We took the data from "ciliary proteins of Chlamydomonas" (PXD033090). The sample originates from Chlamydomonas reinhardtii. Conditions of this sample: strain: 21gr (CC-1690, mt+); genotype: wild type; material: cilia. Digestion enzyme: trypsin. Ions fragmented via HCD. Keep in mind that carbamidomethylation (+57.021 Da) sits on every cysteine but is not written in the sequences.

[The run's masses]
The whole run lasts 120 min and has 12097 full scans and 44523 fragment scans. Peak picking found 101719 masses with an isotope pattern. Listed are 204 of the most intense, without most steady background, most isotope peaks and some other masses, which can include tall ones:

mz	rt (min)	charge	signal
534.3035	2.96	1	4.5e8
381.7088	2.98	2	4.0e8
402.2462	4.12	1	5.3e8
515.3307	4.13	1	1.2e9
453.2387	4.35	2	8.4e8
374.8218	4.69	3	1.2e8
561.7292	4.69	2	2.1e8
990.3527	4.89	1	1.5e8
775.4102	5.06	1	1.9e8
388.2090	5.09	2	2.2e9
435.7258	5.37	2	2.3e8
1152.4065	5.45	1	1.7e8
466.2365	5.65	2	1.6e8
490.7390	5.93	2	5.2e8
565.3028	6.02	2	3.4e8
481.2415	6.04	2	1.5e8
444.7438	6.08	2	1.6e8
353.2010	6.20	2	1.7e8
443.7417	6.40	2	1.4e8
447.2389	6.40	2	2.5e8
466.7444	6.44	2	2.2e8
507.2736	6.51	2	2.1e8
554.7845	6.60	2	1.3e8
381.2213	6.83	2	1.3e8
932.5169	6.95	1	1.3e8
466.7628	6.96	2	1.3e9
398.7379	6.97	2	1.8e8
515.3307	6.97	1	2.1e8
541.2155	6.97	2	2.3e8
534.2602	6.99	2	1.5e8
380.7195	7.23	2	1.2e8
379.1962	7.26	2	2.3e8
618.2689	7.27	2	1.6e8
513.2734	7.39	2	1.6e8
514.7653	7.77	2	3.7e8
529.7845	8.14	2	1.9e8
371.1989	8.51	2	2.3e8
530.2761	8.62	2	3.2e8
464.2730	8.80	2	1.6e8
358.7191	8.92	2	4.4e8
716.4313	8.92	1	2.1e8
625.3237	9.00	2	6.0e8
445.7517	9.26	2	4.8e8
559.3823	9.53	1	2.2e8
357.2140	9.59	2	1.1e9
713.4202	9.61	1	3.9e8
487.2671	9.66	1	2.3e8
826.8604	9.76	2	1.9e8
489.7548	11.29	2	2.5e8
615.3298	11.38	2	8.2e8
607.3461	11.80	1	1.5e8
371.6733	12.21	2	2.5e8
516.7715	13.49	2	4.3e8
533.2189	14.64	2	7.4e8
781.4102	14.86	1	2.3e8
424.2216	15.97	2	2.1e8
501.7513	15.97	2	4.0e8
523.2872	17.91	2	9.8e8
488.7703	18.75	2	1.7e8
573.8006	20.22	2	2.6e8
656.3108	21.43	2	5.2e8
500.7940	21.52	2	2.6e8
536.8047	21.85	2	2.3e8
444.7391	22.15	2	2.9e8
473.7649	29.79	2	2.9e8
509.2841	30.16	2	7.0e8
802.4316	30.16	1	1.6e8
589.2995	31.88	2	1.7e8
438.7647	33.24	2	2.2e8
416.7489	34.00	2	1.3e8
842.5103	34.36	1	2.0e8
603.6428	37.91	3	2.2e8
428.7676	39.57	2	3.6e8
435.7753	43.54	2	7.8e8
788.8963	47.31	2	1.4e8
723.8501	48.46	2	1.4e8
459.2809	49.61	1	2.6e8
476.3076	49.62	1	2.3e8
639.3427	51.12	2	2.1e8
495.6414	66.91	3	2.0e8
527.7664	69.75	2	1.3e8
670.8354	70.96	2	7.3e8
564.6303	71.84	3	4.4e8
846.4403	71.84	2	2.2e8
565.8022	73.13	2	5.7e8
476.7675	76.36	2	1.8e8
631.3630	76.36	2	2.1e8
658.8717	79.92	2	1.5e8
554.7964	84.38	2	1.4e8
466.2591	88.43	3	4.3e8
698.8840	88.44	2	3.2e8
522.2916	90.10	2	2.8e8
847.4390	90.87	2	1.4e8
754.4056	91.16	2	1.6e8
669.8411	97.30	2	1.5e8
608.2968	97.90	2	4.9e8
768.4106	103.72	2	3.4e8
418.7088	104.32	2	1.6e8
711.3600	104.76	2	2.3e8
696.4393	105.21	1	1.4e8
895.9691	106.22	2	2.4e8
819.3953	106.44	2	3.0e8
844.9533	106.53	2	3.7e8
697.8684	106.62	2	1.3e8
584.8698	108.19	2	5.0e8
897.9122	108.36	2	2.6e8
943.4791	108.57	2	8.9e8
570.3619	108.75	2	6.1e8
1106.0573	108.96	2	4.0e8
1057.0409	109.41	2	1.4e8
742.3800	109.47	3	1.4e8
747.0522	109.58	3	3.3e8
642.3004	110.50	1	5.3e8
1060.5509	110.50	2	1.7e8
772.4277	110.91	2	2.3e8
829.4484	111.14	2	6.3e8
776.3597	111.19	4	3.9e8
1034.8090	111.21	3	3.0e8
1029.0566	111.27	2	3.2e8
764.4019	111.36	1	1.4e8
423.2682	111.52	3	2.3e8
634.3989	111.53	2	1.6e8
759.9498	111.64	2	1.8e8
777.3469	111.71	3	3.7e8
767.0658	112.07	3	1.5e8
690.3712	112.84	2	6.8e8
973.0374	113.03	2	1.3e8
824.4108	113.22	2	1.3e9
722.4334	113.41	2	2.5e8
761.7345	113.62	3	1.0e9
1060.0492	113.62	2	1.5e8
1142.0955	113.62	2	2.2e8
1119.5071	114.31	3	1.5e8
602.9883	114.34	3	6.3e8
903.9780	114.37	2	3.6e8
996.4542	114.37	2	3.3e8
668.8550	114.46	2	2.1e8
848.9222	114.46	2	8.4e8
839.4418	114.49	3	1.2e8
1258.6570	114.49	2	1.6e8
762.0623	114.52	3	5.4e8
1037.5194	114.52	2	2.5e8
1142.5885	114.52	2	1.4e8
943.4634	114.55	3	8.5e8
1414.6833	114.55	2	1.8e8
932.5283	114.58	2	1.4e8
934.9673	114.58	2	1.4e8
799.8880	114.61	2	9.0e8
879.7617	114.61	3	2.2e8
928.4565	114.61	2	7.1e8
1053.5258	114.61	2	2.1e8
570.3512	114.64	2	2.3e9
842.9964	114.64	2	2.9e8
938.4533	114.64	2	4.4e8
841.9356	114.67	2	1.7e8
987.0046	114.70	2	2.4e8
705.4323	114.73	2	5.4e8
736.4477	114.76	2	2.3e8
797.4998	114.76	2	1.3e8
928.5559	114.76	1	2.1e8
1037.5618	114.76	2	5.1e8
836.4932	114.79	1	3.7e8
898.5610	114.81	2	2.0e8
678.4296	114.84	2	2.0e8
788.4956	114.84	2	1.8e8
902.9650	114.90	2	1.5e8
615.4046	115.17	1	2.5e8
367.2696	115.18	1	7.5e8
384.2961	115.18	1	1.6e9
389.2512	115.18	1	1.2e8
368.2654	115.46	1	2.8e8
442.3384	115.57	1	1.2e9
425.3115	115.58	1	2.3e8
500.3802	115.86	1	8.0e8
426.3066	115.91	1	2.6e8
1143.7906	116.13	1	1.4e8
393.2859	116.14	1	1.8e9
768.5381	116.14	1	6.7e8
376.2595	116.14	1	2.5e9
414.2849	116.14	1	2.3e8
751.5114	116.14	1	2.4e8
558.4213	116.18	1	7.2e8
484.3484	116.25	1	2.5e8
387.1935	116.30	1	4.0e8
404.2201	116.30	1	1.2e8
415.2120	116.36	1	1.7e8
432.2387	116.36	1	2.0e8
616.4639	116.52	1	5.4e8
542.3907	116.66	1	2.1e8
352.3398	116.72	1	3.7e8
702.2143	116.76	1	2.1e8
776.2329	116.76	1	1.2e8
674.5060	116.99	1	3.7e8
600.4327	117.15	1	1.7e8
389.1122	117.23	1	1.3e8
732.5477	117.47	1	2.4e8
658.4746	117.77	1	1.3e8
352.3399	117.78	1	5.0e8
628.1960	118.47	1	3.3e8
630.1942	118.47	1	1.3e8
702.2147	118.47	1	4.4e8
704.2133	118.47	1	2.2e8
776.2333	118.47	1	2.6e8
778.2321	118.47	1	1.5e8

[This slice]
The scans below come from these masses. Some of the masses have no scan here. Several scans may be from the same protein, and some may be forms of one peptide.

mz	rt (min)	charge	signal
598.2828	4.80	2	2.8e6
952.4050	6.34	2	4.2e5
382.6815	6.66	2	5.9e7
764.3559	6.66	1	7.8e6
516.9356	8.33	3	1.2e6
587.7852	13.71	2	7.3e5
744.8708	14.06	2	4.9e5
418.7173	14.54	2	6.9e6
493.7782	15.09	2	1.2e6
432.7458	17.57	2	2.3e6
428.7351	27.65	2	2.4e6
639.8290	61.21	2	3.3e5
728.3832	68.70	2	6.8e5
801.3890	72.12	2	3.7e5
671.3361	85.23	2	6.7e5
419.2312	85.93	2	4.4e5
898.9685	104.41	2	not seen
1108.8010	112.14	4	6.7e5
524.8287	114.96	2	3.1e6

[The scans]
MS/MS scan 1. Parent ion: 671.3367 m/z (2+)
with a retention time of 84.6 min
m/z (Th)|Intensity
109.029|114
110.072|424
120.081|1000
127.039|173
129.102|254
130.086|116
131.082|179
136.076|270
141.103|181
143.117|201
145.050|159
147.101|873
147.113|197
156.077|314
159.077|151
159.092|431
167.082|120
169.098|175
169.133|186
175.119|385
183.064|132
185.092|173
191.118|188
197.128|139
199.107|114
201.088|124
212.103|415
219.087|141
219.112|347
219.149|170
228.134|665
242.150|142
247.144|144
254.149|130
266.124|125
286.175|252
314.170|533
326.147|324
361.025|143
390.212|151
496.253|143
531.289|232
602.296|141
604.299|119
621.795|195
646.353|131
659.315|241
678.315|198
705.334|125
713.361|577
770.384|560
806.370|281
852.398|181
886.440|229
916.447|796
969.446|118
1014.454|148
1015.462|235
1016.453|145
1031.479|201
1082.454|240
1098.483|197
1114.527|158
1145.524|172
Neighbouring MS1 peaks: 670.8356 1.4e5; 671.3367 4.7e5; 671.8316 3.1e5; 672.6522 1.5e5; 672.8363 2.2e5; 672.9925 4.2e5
Top candidate: VPNNFGPPEGWK, probability 99%
Protein: DUF4476 domain-containing protein (CHLRE_10g424600v5, A0A2K3D9F4)
Ions assigned: 147.113 is y1, 390.212 is y3, 713.361 is y6, 770.384 is y7, 1031.479 is y9, 1145.524 is y10, 621.795 is y11^2, 197.128 is b2, 129.102 is y1-H2O, 130.086 is y1-NH3, 1014.454 is y9-NH3, 806.370 is b8-NH3, 169.133 is a2, 326.147 is PNN internal, 120.081 is F immonium, 159.092 is W immonium

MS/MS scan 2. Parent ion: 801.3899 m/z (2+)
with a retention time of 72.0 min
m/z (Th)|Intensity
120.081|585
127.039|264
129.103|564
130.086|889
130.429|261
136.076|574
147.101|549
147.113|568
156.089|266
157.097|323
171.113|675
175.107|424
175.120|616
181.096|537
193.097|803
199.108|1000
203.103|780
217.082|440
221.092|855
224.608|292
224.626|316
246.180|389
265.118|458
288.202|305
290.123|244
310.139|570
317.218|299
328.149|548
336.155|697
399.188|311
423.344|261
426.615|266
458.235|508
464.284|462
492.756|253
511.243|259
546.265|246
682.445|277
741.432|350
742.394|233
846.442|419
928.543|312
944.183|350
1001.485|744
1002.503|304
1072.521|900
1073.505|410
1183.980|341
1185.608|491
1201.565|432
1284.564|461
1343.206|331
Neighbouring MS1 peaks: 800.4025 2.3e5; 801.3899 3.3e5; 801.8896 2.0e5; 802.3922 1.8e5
Top candidate: TTPTEAGTTYDFAVK, probability 99%
Protein: Pherophorin domain-containing protein (CHLRE_06g272250v5, A0A2K3DNE7)
Ions assigned: 147.113 is y1, 246.180 is y2, 317.218 is y3, 464.284 is y4, 1001.485 is y9, 1072.521 is y10, 1201.565 is y11, 203.103 is b2, 129.103 is y1-H2O, 130.086 is y1-NH3, 175.107 is a2, 310.139 is PTE-H2O internal, 328.149 is PTE internal, 399.188 is PTEA internal, 120.081 is F immonium, 136.076 is Y immonium

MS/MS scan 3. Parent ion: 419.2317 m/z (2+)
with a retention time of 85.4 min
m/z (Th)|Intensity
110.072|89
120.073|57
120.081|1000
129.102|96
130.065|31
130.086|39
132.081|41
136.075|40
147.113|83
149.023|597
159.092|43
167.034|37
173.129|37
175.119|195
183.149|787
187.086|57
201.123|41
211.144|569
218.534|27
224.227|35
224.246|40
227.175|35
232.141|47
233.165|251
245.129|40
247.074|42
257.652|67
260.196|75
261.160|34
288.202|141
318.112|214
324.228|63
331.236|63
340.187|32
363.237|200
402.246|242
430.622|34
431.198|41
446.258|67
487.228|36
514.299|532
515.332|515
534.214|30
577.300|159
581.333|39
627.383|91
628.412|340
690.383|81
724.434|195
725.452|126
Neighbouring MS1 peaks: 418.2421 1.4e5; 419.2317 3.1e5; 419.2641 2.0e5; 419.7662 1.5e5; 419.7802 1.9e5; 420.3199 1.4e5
Top candidate: FLMDALK, probability 99%
Protein: DUF4476 domain-containing protein (CHLRE_10g424600v5, A0A2K3D9F4)
Ions assigned: 147.113 is y1, 260.196 is y2, 331.236 is y3, 446.258 is y4, 577.300 is y5, 690.383 is y6, 261.160 is b2, 129.102 is y1-H2O, 130.086 is y1-NH3, 233.165 is a2, 318.112 is MDA internal, 431.198 is LMDA internal, 120.081 is F immonium
Further peaks fit a co-eluting peptide: IPLPELR (2+), giving 175.119 is y1, 211.144 is b2, 288.202 is y2, 324.228 is b3, 514.299 is y4, 627.383 is y5, 724.434 is y6

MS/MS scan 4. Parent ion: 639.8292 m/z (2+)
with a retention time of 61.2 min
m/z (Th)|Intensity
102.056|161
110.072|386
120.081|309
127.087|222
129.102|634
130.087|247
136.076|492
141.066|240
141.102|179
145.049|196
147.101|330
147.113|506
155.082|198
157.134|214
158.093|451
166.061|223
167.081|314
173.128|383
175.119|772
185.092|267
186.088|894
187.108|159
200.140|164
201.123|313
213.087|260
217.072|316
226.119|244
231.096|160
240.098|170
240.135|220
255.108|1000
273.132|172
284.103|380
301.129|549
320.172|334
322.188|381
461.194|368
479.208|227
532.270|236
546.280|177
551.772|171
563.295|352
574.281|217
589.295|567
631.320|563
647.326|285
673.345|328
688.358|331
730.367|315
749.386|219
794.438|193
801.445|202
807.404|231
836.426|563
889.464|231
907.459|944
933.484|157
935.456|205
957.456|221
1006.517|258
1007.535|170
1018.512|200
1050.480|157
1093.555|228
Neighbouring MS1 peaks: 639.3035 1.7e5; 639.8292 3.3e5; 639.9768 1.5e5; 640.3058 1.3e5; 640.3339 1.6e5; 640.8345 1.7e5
Top candidate: NASVASSVGMLSR, probability 99%
Protein: DUF4476 domain-containing protein (CHLRE_10g424600v5, A0A2K3D9F4)
Ions assigned: 175.119 is y1, 563.295 is y5, 749.386 is y7, 836.426 is y8, 907.459 is y9, 1006.517 is y10, 1093.555 is y11, 186.088 is b2, 546.280 is y5-NH3, 889.464 is y9-H2O, 574.281 is y12-NH3^2, 255.108 is b3-H2O, 158.093 is a2, 631.320 is precursor-NH3^2

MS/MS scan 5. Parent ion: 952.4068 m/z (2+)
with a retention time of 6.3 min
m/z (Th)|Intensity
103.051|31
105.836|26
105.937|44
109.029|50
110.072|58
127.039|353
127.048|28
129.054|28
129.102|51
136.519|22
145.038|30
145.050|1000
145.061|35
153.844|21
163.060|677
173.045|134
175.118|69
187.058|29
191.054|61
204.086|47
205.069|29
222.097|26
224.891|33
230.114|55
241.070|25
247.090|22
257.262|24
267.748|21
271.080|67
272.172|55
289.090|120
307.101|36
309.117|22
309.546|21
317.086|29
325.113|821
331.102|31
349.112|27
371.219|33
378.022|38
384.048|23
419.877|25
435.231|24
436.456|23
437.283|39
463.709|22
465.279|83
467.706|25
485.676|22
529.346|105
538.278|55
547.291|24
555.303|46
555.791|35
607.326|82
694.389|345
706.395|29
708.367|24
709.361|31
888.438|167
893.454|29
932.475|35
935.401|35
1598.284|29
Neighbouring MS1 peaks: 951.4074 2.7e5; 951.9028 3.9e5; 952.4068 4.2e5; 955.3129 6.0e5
Top candidate: not identified

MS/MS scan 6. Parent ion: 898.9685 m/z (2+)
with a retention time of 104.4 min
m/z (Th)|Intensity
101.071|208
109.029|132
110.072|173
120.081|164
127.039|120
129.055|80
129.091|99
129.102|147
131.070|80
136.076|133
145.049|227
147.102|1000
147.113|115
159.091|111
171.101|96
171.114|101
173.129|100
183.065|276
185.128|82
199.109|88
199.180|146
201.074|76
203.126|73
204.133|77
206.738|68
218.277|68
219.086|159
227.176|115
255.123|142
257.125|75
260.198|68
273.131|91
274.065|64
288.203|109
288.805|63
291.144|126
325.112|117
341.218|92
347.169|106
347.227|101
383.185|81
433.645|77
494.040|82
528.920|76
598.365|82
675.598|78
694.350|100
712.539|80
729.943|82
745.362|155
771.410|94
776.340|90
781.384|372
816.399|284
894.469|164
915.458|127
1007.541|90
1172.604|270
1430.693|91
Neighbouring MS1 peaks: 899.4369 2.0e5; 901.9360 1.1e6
Top candidate: AGQPTGLGTVVAGPSGGWGK, probability 90%
Protein: DUF4476 domain-containing protein (CHLRE_10g424600v5, A0A2K3D9F4)
Ions assigned: 147.113 is y1, 204.133 is y2, 745.362 is y8, 816.399 is y9, 915.458 is y10, 1172.604 is y13, 257.125 is b3, 129.102 is y1-H2O, 101.071 is a2, 159.091 is W immonium

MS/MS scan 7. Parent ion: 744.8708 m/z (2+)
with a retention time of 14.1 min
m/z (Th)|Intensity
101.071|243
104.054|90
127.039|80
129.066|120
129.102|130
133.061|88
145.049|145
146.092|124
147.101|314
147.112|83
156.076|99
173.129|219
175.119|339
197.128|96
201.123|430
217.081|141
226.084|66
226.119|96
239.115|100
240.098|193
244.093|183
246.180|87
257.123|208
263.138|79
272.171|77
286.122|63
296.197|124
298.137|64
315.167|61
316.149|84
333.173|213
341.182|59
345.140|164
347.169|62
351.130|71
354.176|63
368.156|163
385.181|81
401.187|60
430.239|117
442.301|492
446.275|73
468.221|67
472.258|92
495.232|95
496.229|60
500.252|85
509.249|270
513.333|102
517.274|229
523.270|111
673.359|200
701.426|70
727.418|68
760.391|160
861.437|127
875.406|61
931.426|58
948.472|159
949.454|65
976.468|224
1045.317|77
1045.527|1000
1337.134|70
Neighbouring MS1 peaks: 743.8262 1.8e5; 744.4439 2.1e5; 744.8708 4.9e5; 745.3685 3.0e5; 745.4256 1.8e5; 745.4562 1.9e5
Top candidate: VTDQPSTSGVSPSAR, probability 99%
Protein: DUF4476 domain-containing protein (CHLRE_10g424600v5, A0A2K3D9F4)
Ions assigned: 175.119 is y1, 430.239 is y4, 517.274 is y5, 673.359 is y7, 760.391 is y8, 861.437 is y9, 948.472 is y10, 1045.527 is y11, 523.270 is y11^2, 201.123 is b2, 316.149 is b3, 500.252 is y5-NH3, 298.137 is b3-H2O, 173.129 is a2, 341.182 is GVSP internal, 345.140 is TDQ internal, 101.071 is Q immonium

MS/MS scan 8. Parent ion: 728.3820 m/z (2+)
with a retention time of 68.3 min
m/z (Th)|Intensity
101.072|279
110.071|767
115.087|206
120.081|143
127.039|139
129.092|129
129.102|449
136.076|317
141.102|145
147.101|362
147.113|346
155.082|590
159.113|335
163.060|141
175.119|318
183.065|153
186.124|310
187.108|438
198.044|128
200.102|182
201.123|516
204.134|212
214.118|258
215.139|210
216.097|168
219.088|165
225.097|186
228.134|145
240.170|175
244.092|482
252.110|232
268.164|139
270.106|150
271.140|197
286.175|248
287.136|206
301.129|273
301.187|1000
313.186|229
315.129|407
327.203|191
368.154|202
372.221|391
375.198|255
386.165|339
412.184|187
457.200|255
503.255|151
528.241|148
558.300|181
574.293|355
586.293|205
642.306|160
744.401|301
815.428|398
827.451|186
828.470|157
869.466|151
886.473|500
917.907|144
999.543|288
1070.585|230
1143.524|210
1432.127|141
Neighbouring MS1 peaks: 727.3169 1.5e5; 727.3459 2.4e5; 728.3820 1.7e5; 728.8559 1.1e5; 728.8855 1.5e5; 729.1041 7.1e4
Top candidate: ADGAAALAAGLAQNNK, probability 99%
Protein: DUF4476 domain-containing protein (CHLRE_10g424600v5, A0A2K3D9F4)
Ions assigned: 147.113 is y1, 375.198 is y3, 503.255 is y4, 574.293 is y5, 744.401 is y7, 815.428 is y8, 886.473 is y9, 999.543 is y10, 1070.585 is y11, 244.092 is b3, 315.129 is b4, 386.165 is b5, 457.200 is b6, 129.102 is y1-H2O, 368.154 is b5-H2O, 216.097 is a3, 287.136 is a4, 200.102 is GAA internal, 214.118 is AAA internal, 271.140 is GAAA internal, 313.186 is LAQ internal, 327.203 is AAAL internal, 101.072 is Q immonium

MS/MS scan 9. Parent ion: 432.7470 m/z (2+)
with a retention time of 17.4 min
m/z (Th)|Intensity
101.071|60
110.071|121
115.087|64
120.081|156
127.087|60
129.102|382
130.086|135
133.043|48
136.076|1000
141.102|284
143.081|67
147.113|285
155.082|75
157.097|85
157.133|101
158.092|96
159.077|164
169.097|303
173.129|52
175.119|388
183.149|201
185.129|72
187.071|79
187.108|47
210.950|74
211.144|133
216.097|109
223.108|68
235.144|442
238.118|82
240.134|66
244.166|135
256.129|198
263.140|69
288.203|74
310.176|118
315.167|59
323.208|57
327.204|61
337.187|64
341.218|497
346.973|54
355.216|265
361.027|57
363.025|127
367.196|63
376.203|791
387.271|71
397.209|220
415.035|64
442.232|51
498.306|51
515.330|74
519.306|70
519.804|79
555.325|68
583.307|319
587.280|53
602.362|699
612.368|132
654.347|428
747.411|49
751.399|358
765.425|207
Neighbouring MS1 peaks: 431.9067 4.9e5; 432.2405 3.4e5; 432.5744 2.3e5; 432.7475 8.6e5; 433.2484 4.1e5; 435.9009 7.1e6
Top candidate: IPASVSYK, probability 99%
Protein: Chlorophyll a-b binding protein, chloroplastic (LhcI-5, Q75VY6)
Ions assigned: 147.113 is y1, 310.176 is y2, 397.209 is y3, 583.307 is y5, 654.347 is y6, 751.399 is y7, 376.203 is y7^2, 211.144 is b2, 129.102 is y1-H2O, 130.086 is y1-NH3, 367.196 is y7-H2O^2, 183.149 is a2, 238.118 is PAS-H2O internal, 256.129 is PAS internal, 442.232 is PASVS internal, 136.076 is Y immonium
Further peaks fit a co-eluting peptide: VYSQVLR (2+), giving 175.119 is y1, 263.140 is b2, 288.203 is y2, 387.271 is y3, 515.330 is y4, 602.362 is y5, 765.425 is y6

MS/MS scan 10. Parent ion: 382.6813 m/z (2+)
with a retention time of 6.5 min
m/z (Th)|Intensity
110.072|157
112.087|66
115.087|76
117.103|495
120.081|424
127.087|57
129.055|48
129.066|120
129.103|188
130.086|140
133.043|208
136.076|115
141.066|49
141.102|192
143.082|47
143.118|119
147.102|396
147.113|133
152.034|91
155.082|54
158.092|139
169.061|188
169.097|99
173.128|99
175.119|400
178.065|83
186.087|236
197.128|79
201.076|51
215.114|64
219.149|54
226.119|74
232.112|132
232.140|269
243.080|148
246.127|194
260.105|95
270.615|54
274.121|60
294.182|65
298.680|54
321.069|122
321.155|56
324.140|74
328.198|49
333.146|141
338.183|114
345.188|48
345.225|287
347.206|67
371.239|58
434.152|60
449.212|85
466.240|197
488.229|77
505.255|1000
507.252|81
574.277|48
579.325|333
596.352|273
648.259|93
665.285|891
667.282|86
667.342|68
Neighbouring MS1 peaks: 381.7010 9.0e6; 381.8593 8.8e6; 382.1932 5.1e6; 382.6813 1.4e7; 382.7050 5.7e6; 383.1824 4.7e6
Top candidate: MGACLGR, probability 90%
Protein: Uncharacterized protein (CHLRE_17g742400v5, A0A2K3CRV5)
Ions assigned: 175.119 is y1, 232.140 is y2, 345.225 is y3, 505.255 is y4, 260.105 is b3, 158.092 is y1-NH3, 215.114 is y2-NH3, 328.198 is y3-NH3, 488.229 is y4-NH3, 232.112 is a3, 112.087 is R-NH3 immonium, 133.043 is C(cam) immonium

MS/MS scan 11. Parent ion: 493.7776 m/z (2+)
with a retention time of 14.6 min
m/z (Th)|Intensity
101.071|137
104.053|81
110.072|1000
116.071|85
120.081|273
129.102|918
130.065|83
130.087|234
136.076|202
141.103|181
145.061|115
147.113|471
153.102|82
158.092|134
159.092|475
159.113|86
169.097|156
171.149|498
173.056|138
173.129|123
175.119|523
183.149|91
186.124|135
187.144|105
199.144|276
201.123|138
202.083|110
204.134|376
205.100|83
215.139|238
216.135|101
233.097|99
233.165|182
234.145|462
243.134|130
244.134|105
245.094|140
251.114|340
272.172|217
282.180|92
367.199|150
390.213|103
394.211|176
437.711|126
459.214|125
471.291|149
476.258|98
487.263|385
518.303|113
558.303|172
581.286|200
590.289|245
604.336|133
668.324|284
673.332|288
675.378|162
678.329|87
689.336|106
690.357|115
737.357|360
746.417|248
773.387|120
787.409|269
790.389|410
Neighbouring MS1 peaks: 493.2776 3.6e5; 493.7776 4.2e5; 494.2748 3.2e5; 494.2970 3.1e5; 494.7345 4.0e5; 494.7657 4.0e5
Top candidate: KAPGDLMVR, probability 70%; or anything else, probability 30%
Protein: DUF4476 domain-containing protein (CHLRE_10g424600v5, A0A2K3D9F4), if the peptide is right
Ions assigned: 175.119 is y1, 518.303 is y4, 690.357 is y6, 787.409 is y7, 394.211 is y7^2, 158.092 is y1-NH3, 673.332 is y6-NH3, 169.097 is b4-NH3^2, 104.053 is M immonium

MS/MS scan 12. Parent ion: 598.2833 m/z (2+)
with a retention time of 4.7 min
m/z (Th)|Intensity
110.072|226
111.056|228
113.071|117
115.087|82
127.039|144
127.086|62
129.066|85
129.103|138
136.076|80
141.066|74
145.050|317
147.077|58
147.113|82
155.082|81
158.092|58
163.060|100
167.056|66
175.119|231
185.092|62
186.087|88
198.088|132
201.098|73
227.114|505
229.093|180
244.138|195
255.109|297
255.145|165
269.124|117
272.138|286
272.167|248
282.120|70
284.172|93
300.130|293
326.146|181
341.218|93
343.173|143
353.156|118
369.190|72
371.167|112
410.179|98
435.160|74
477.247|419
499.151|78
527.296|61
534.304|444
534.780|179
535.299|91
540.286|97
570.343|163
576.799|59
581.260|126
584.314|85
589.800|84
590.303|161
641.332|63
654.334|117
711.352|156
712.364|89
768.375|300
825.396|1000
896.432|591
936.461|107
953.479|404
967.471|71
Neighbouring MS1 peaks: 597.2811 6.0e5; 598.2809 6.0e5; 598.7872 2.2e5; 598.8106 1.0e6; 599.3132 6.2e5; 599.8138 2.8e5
Top candidate: GGGGAAGGGGGPGGGPR, probability 99%
Protein: DUF4476 domain-containing protein (CHLRE_10g424600v5, A0A2K3D9F4)
Ions assigned: 175.119 is y1, 272.167 is y2, 540.286 is y6, 654.334 is y8, 711.352 is y9, 768.375 is y10, 825.396 is y11, 896.432 is y12, 967.471 is y13, 229.093 is b4, 300.130 is b5, 371.167 is b6, 158.092 is y1-NH3, 255.145 is y2-NH3, 369.190 is y4-NH3, 282.120 is b5-H2O, 353.156 is b6-H2O, 410.179 is b7-H2O, 201.098 is a4, 343.173 is a6, 186.087 is GGA internal, 269.124 is GGGP internal

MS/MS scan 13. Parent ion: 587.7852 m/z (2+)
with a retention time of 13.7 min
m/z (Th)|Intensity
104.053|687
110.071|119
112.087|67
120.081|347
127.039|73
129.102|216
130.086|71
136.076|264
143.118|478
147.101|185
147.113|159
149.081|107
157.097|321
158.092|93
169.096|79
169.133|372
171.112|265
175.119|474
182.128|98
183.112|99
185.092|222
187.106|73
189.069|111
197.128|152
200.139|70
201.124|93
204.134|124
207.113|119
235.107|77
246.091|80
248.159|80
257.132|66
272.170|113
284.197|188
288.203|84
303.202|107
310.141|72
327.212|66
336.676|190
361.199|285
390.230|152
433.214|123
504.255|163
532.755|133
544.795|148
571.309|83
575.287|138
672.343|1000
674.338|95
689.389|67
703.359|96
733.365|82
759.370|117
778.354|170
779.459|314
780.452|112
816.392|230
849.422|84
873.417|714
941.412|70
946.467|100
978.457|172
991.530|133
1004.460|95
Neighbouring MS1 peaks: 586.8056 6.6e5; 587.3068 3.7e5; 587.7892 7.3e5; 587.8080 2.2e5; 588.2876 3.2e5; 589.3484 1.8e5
Top candidate: GLMGGSPAAGSNR, probability 99%
Protein: DUF4476 domain-containing protein (CHLRE_10g424600v5, A0A2K3D9F4)
Ions assigned: 175.119 is y1, 433.214 is y4, 504.255 is y5, 575.287 is y6, 672.343 is y7, 336.676 is y7^2, 759.370 is y8, 816.392 is y9, 873.417 is y10, 1004.460 is y11, 171.112 is b2, 158.092 is y1-NH3, 143.118 is a2, 157.097 is SP-CO internal, 169.096 is PA internal, 185.092 is SP internal, 189.069 is MG internal, 246.091 is MGG internal, 104.053 is M immonium, 112.087 is R-NH3 immonium

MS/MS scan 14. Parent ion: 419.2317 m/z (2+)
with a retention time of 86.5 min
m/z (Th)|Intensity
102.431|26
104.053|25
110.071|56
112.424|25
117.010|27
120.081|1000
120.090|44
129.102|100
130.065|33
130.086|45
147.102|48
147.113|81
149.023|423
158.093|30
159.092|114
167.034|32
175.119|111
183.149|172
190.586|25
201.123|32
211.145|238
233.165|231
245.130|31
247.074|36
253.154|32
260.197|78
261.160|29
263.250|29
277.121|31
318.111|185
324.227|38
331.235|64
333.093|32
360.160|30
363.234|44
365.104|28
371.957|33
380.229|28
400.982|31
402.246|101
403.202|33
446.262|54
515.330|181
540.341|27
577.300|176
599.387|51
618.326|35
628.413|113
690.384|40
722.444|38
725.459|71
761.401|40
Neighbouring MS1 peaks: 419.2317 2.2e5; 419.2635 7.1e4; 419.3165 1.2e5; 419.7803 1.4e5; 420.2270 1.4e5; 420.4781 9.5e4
Same precursor as scan 3. Shared peaks include that scan's b2, y1, y2, y3, y4, y5 and y6.
Top candidate: FLMDALK, probability 99%
Protein: DUF4476 domain-containing protein (CHLRE_10g424600v5, A0A2K3D9F4)
Ions assigned: 147.113 is y1, 260.197 is y2, 331.235 is y3, 446.262 is y4, 577.300 is y5, 690.384 is y6, 261.160 is b2, 129.102 is y1-H2O, 130.086 is y1-NH3, 233.165 is a2, 318.111 is MDA internal, 360.160 is LMD internal, 104.053 is M immonium, 120.081 is F immonium

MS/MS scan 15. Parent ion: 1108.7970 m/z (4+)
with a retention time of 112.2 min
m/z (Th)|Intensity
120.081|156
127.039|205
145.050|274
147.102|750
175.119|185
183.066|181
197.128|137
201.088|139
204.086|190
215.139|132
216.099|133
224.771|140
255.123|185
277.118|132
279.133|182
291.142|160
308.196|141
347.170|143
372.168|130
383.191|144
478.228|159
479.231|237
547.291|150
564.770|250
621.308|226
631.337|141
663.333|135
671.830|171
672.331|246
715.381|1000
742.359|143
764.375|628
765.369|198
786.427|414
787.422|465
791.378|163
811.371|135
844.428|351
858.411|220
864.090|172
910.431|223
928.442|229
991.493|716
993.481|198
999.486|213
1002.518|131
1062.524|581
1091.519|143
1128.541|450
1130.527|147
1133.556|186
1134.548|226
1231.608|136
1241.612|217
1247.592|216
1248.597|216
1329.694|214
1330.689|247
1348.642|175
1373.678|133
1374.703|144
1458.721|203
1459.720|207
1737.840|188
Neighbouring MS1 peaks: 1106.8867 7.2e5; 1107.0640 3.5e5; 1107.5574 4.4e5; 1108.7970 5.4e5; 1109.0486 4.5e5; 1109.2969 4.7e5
Top candidate: unknown

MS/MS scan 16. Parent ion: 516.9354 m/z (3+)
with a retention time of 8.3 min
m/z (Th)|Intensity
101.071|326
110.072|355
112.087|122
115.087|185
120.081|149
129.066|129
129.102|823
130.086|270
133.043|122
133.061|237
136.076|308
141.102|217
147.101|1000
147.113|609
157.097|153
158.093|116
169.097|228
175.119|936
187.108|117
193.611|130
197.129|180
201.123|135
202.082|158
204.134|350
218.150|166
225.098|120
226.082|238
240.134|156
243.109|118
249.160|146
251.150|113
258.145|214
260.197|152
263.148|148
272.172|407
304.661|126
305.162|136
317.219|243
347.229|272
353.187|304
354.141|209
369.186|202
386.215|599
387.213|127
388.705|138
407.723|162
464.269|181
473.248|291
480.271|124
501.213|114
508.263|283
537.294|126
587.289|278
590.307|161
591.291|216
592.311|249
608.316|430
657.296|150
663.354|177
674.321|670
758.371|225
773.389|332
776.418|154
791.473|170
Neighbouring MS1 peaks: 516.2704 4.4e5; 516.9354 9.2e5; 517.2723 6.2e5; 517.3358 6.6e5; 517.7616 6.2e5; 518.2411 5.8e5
Top candidate: QLHTQPAVSNSPGGR, probability 99%
Protein: DUF4476 domain-containing protein (CHLRE_10g424600v5, A0A2K3D9F4)
Ions assigned: 175.119 is y1, 386.215 is y4, 193.611 is y4^2, 473.248 is y5, 587.289 is y6, 674.321 is y7, 773.389 is y8, 608.316 is b5, 304.661 is b5^2, 353.187 is b6^2, 388.705 is b7^2, 158.093 is y1-NH3, 369.186 is y4-NH3, 657.296 is y7-NH3, 590.307 is b5-H2O, 591.291 is b5-NH3, 101.071 is a1, 240.134 is AVS-H2O internal, 258.145 is AVS internal, 110.072 is H immonium, 112.087 is R-NH3 immonium

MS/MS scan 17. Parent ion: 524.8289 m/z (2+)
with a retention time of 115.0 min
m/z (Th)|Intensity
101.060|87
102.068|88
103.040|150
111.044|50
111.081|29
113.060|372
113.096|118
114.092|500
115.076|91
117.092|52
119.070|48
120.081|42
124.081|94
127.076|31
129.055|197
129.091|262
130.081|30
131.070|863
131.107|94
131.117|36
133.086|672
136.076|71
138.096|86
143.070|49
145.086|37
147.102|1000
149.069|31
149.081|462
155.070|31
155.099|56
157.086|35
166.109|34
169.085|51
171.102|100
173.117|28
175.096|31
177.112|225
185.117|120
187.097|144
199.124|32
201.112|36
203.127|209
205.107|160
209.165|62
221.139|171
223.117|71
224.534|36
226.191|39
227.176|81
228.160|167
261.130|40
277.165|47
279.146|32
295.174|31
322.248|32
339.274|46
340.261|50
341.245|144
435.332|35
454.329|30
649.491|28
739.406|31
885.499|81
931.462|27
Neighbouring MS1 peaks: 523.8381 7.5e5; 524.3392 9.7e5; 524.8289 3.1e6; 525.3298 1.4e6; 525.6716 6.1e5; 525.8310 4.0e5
Top candidate: unassigned

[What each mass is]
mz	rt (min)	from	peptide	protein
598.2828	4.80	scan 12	GGGGAAGGGGGPGGGPR	DUF4476 domain-containing protein (A0A2K3D9F4)
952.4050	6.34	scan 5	no label	-
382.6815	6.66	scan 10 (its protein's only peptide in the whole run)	MGACLGR	Uncharacterized protein (A0A2K3CRV5) (rests on one peptide)
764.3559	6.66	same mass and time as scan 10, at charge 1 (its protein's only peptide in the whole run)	MGACLGR	Uncharacterized protein (A0A2K3CRV5) (rests on one peptide)
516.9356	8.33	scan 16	QLHTQPAVSNSPGGR	DUF4476 domain-containing protein (A0A2K3D9F4)
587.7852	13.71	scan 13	GLMGGSPAAGSNR	DUF4476 domain-containing protein (A0A2K3D9F4)
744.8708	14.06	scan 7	VTDQPSTSGVSPSAR	DUF4476 domain-containing protein (A0A2K3D9F4)
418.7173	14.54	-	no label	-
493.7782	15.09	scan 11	KAPGDLMVR (uncertain)	DUF4476 domain-containing protein (A0A2K3D9F4), if the peptide is right
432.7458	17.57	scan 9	IPASVSYK	LhcI-5
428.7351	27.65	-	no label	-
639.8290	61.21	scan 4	NASVASSVGMLSR	DUF4476 domain-containing protein (A0A2K3D9F4)
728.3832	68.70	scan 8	ADGAAALAAGLAQNNK	DUF4476 domain-containing protein (A0A2K3D9F4)
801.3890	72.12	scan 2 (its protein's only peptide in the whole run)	TTPTEAGTTYDFAVK	Pherophorin domain-containing protein (A0A2K3DNE7) (rests on one peptide)
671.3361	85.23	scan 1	VPNNFGPPEGWK	DUF4476 domain-containing protein (A0A2K3D9F4)
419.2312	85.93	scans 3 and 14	FLMDALK	DUF4476 domain-containing protein (A0A2K3D9F4)
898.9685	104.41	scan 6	AGQPTGLGTVVAGPSGGWGK	DUF4476 domain-containing protein (A0A2K3D9F4)
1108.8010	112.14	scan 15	no label	-
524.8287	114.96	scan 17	no label	-

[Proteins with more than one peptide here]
- Scans 1, 3, 4, 6, 7, 8, 12, 13, 14 and 16: 9 peptides of DUF4476 domain-containing protein (CHLRE_10g424600v5, A0A2K3D9F4). These scans cover residues 27-39, 66-80, 89-103, 576-595, 898-910, 921-937, 1046-1061, 1135-1141 and 1401-1412 of its 1919 residues. Scan 11 may belong here too.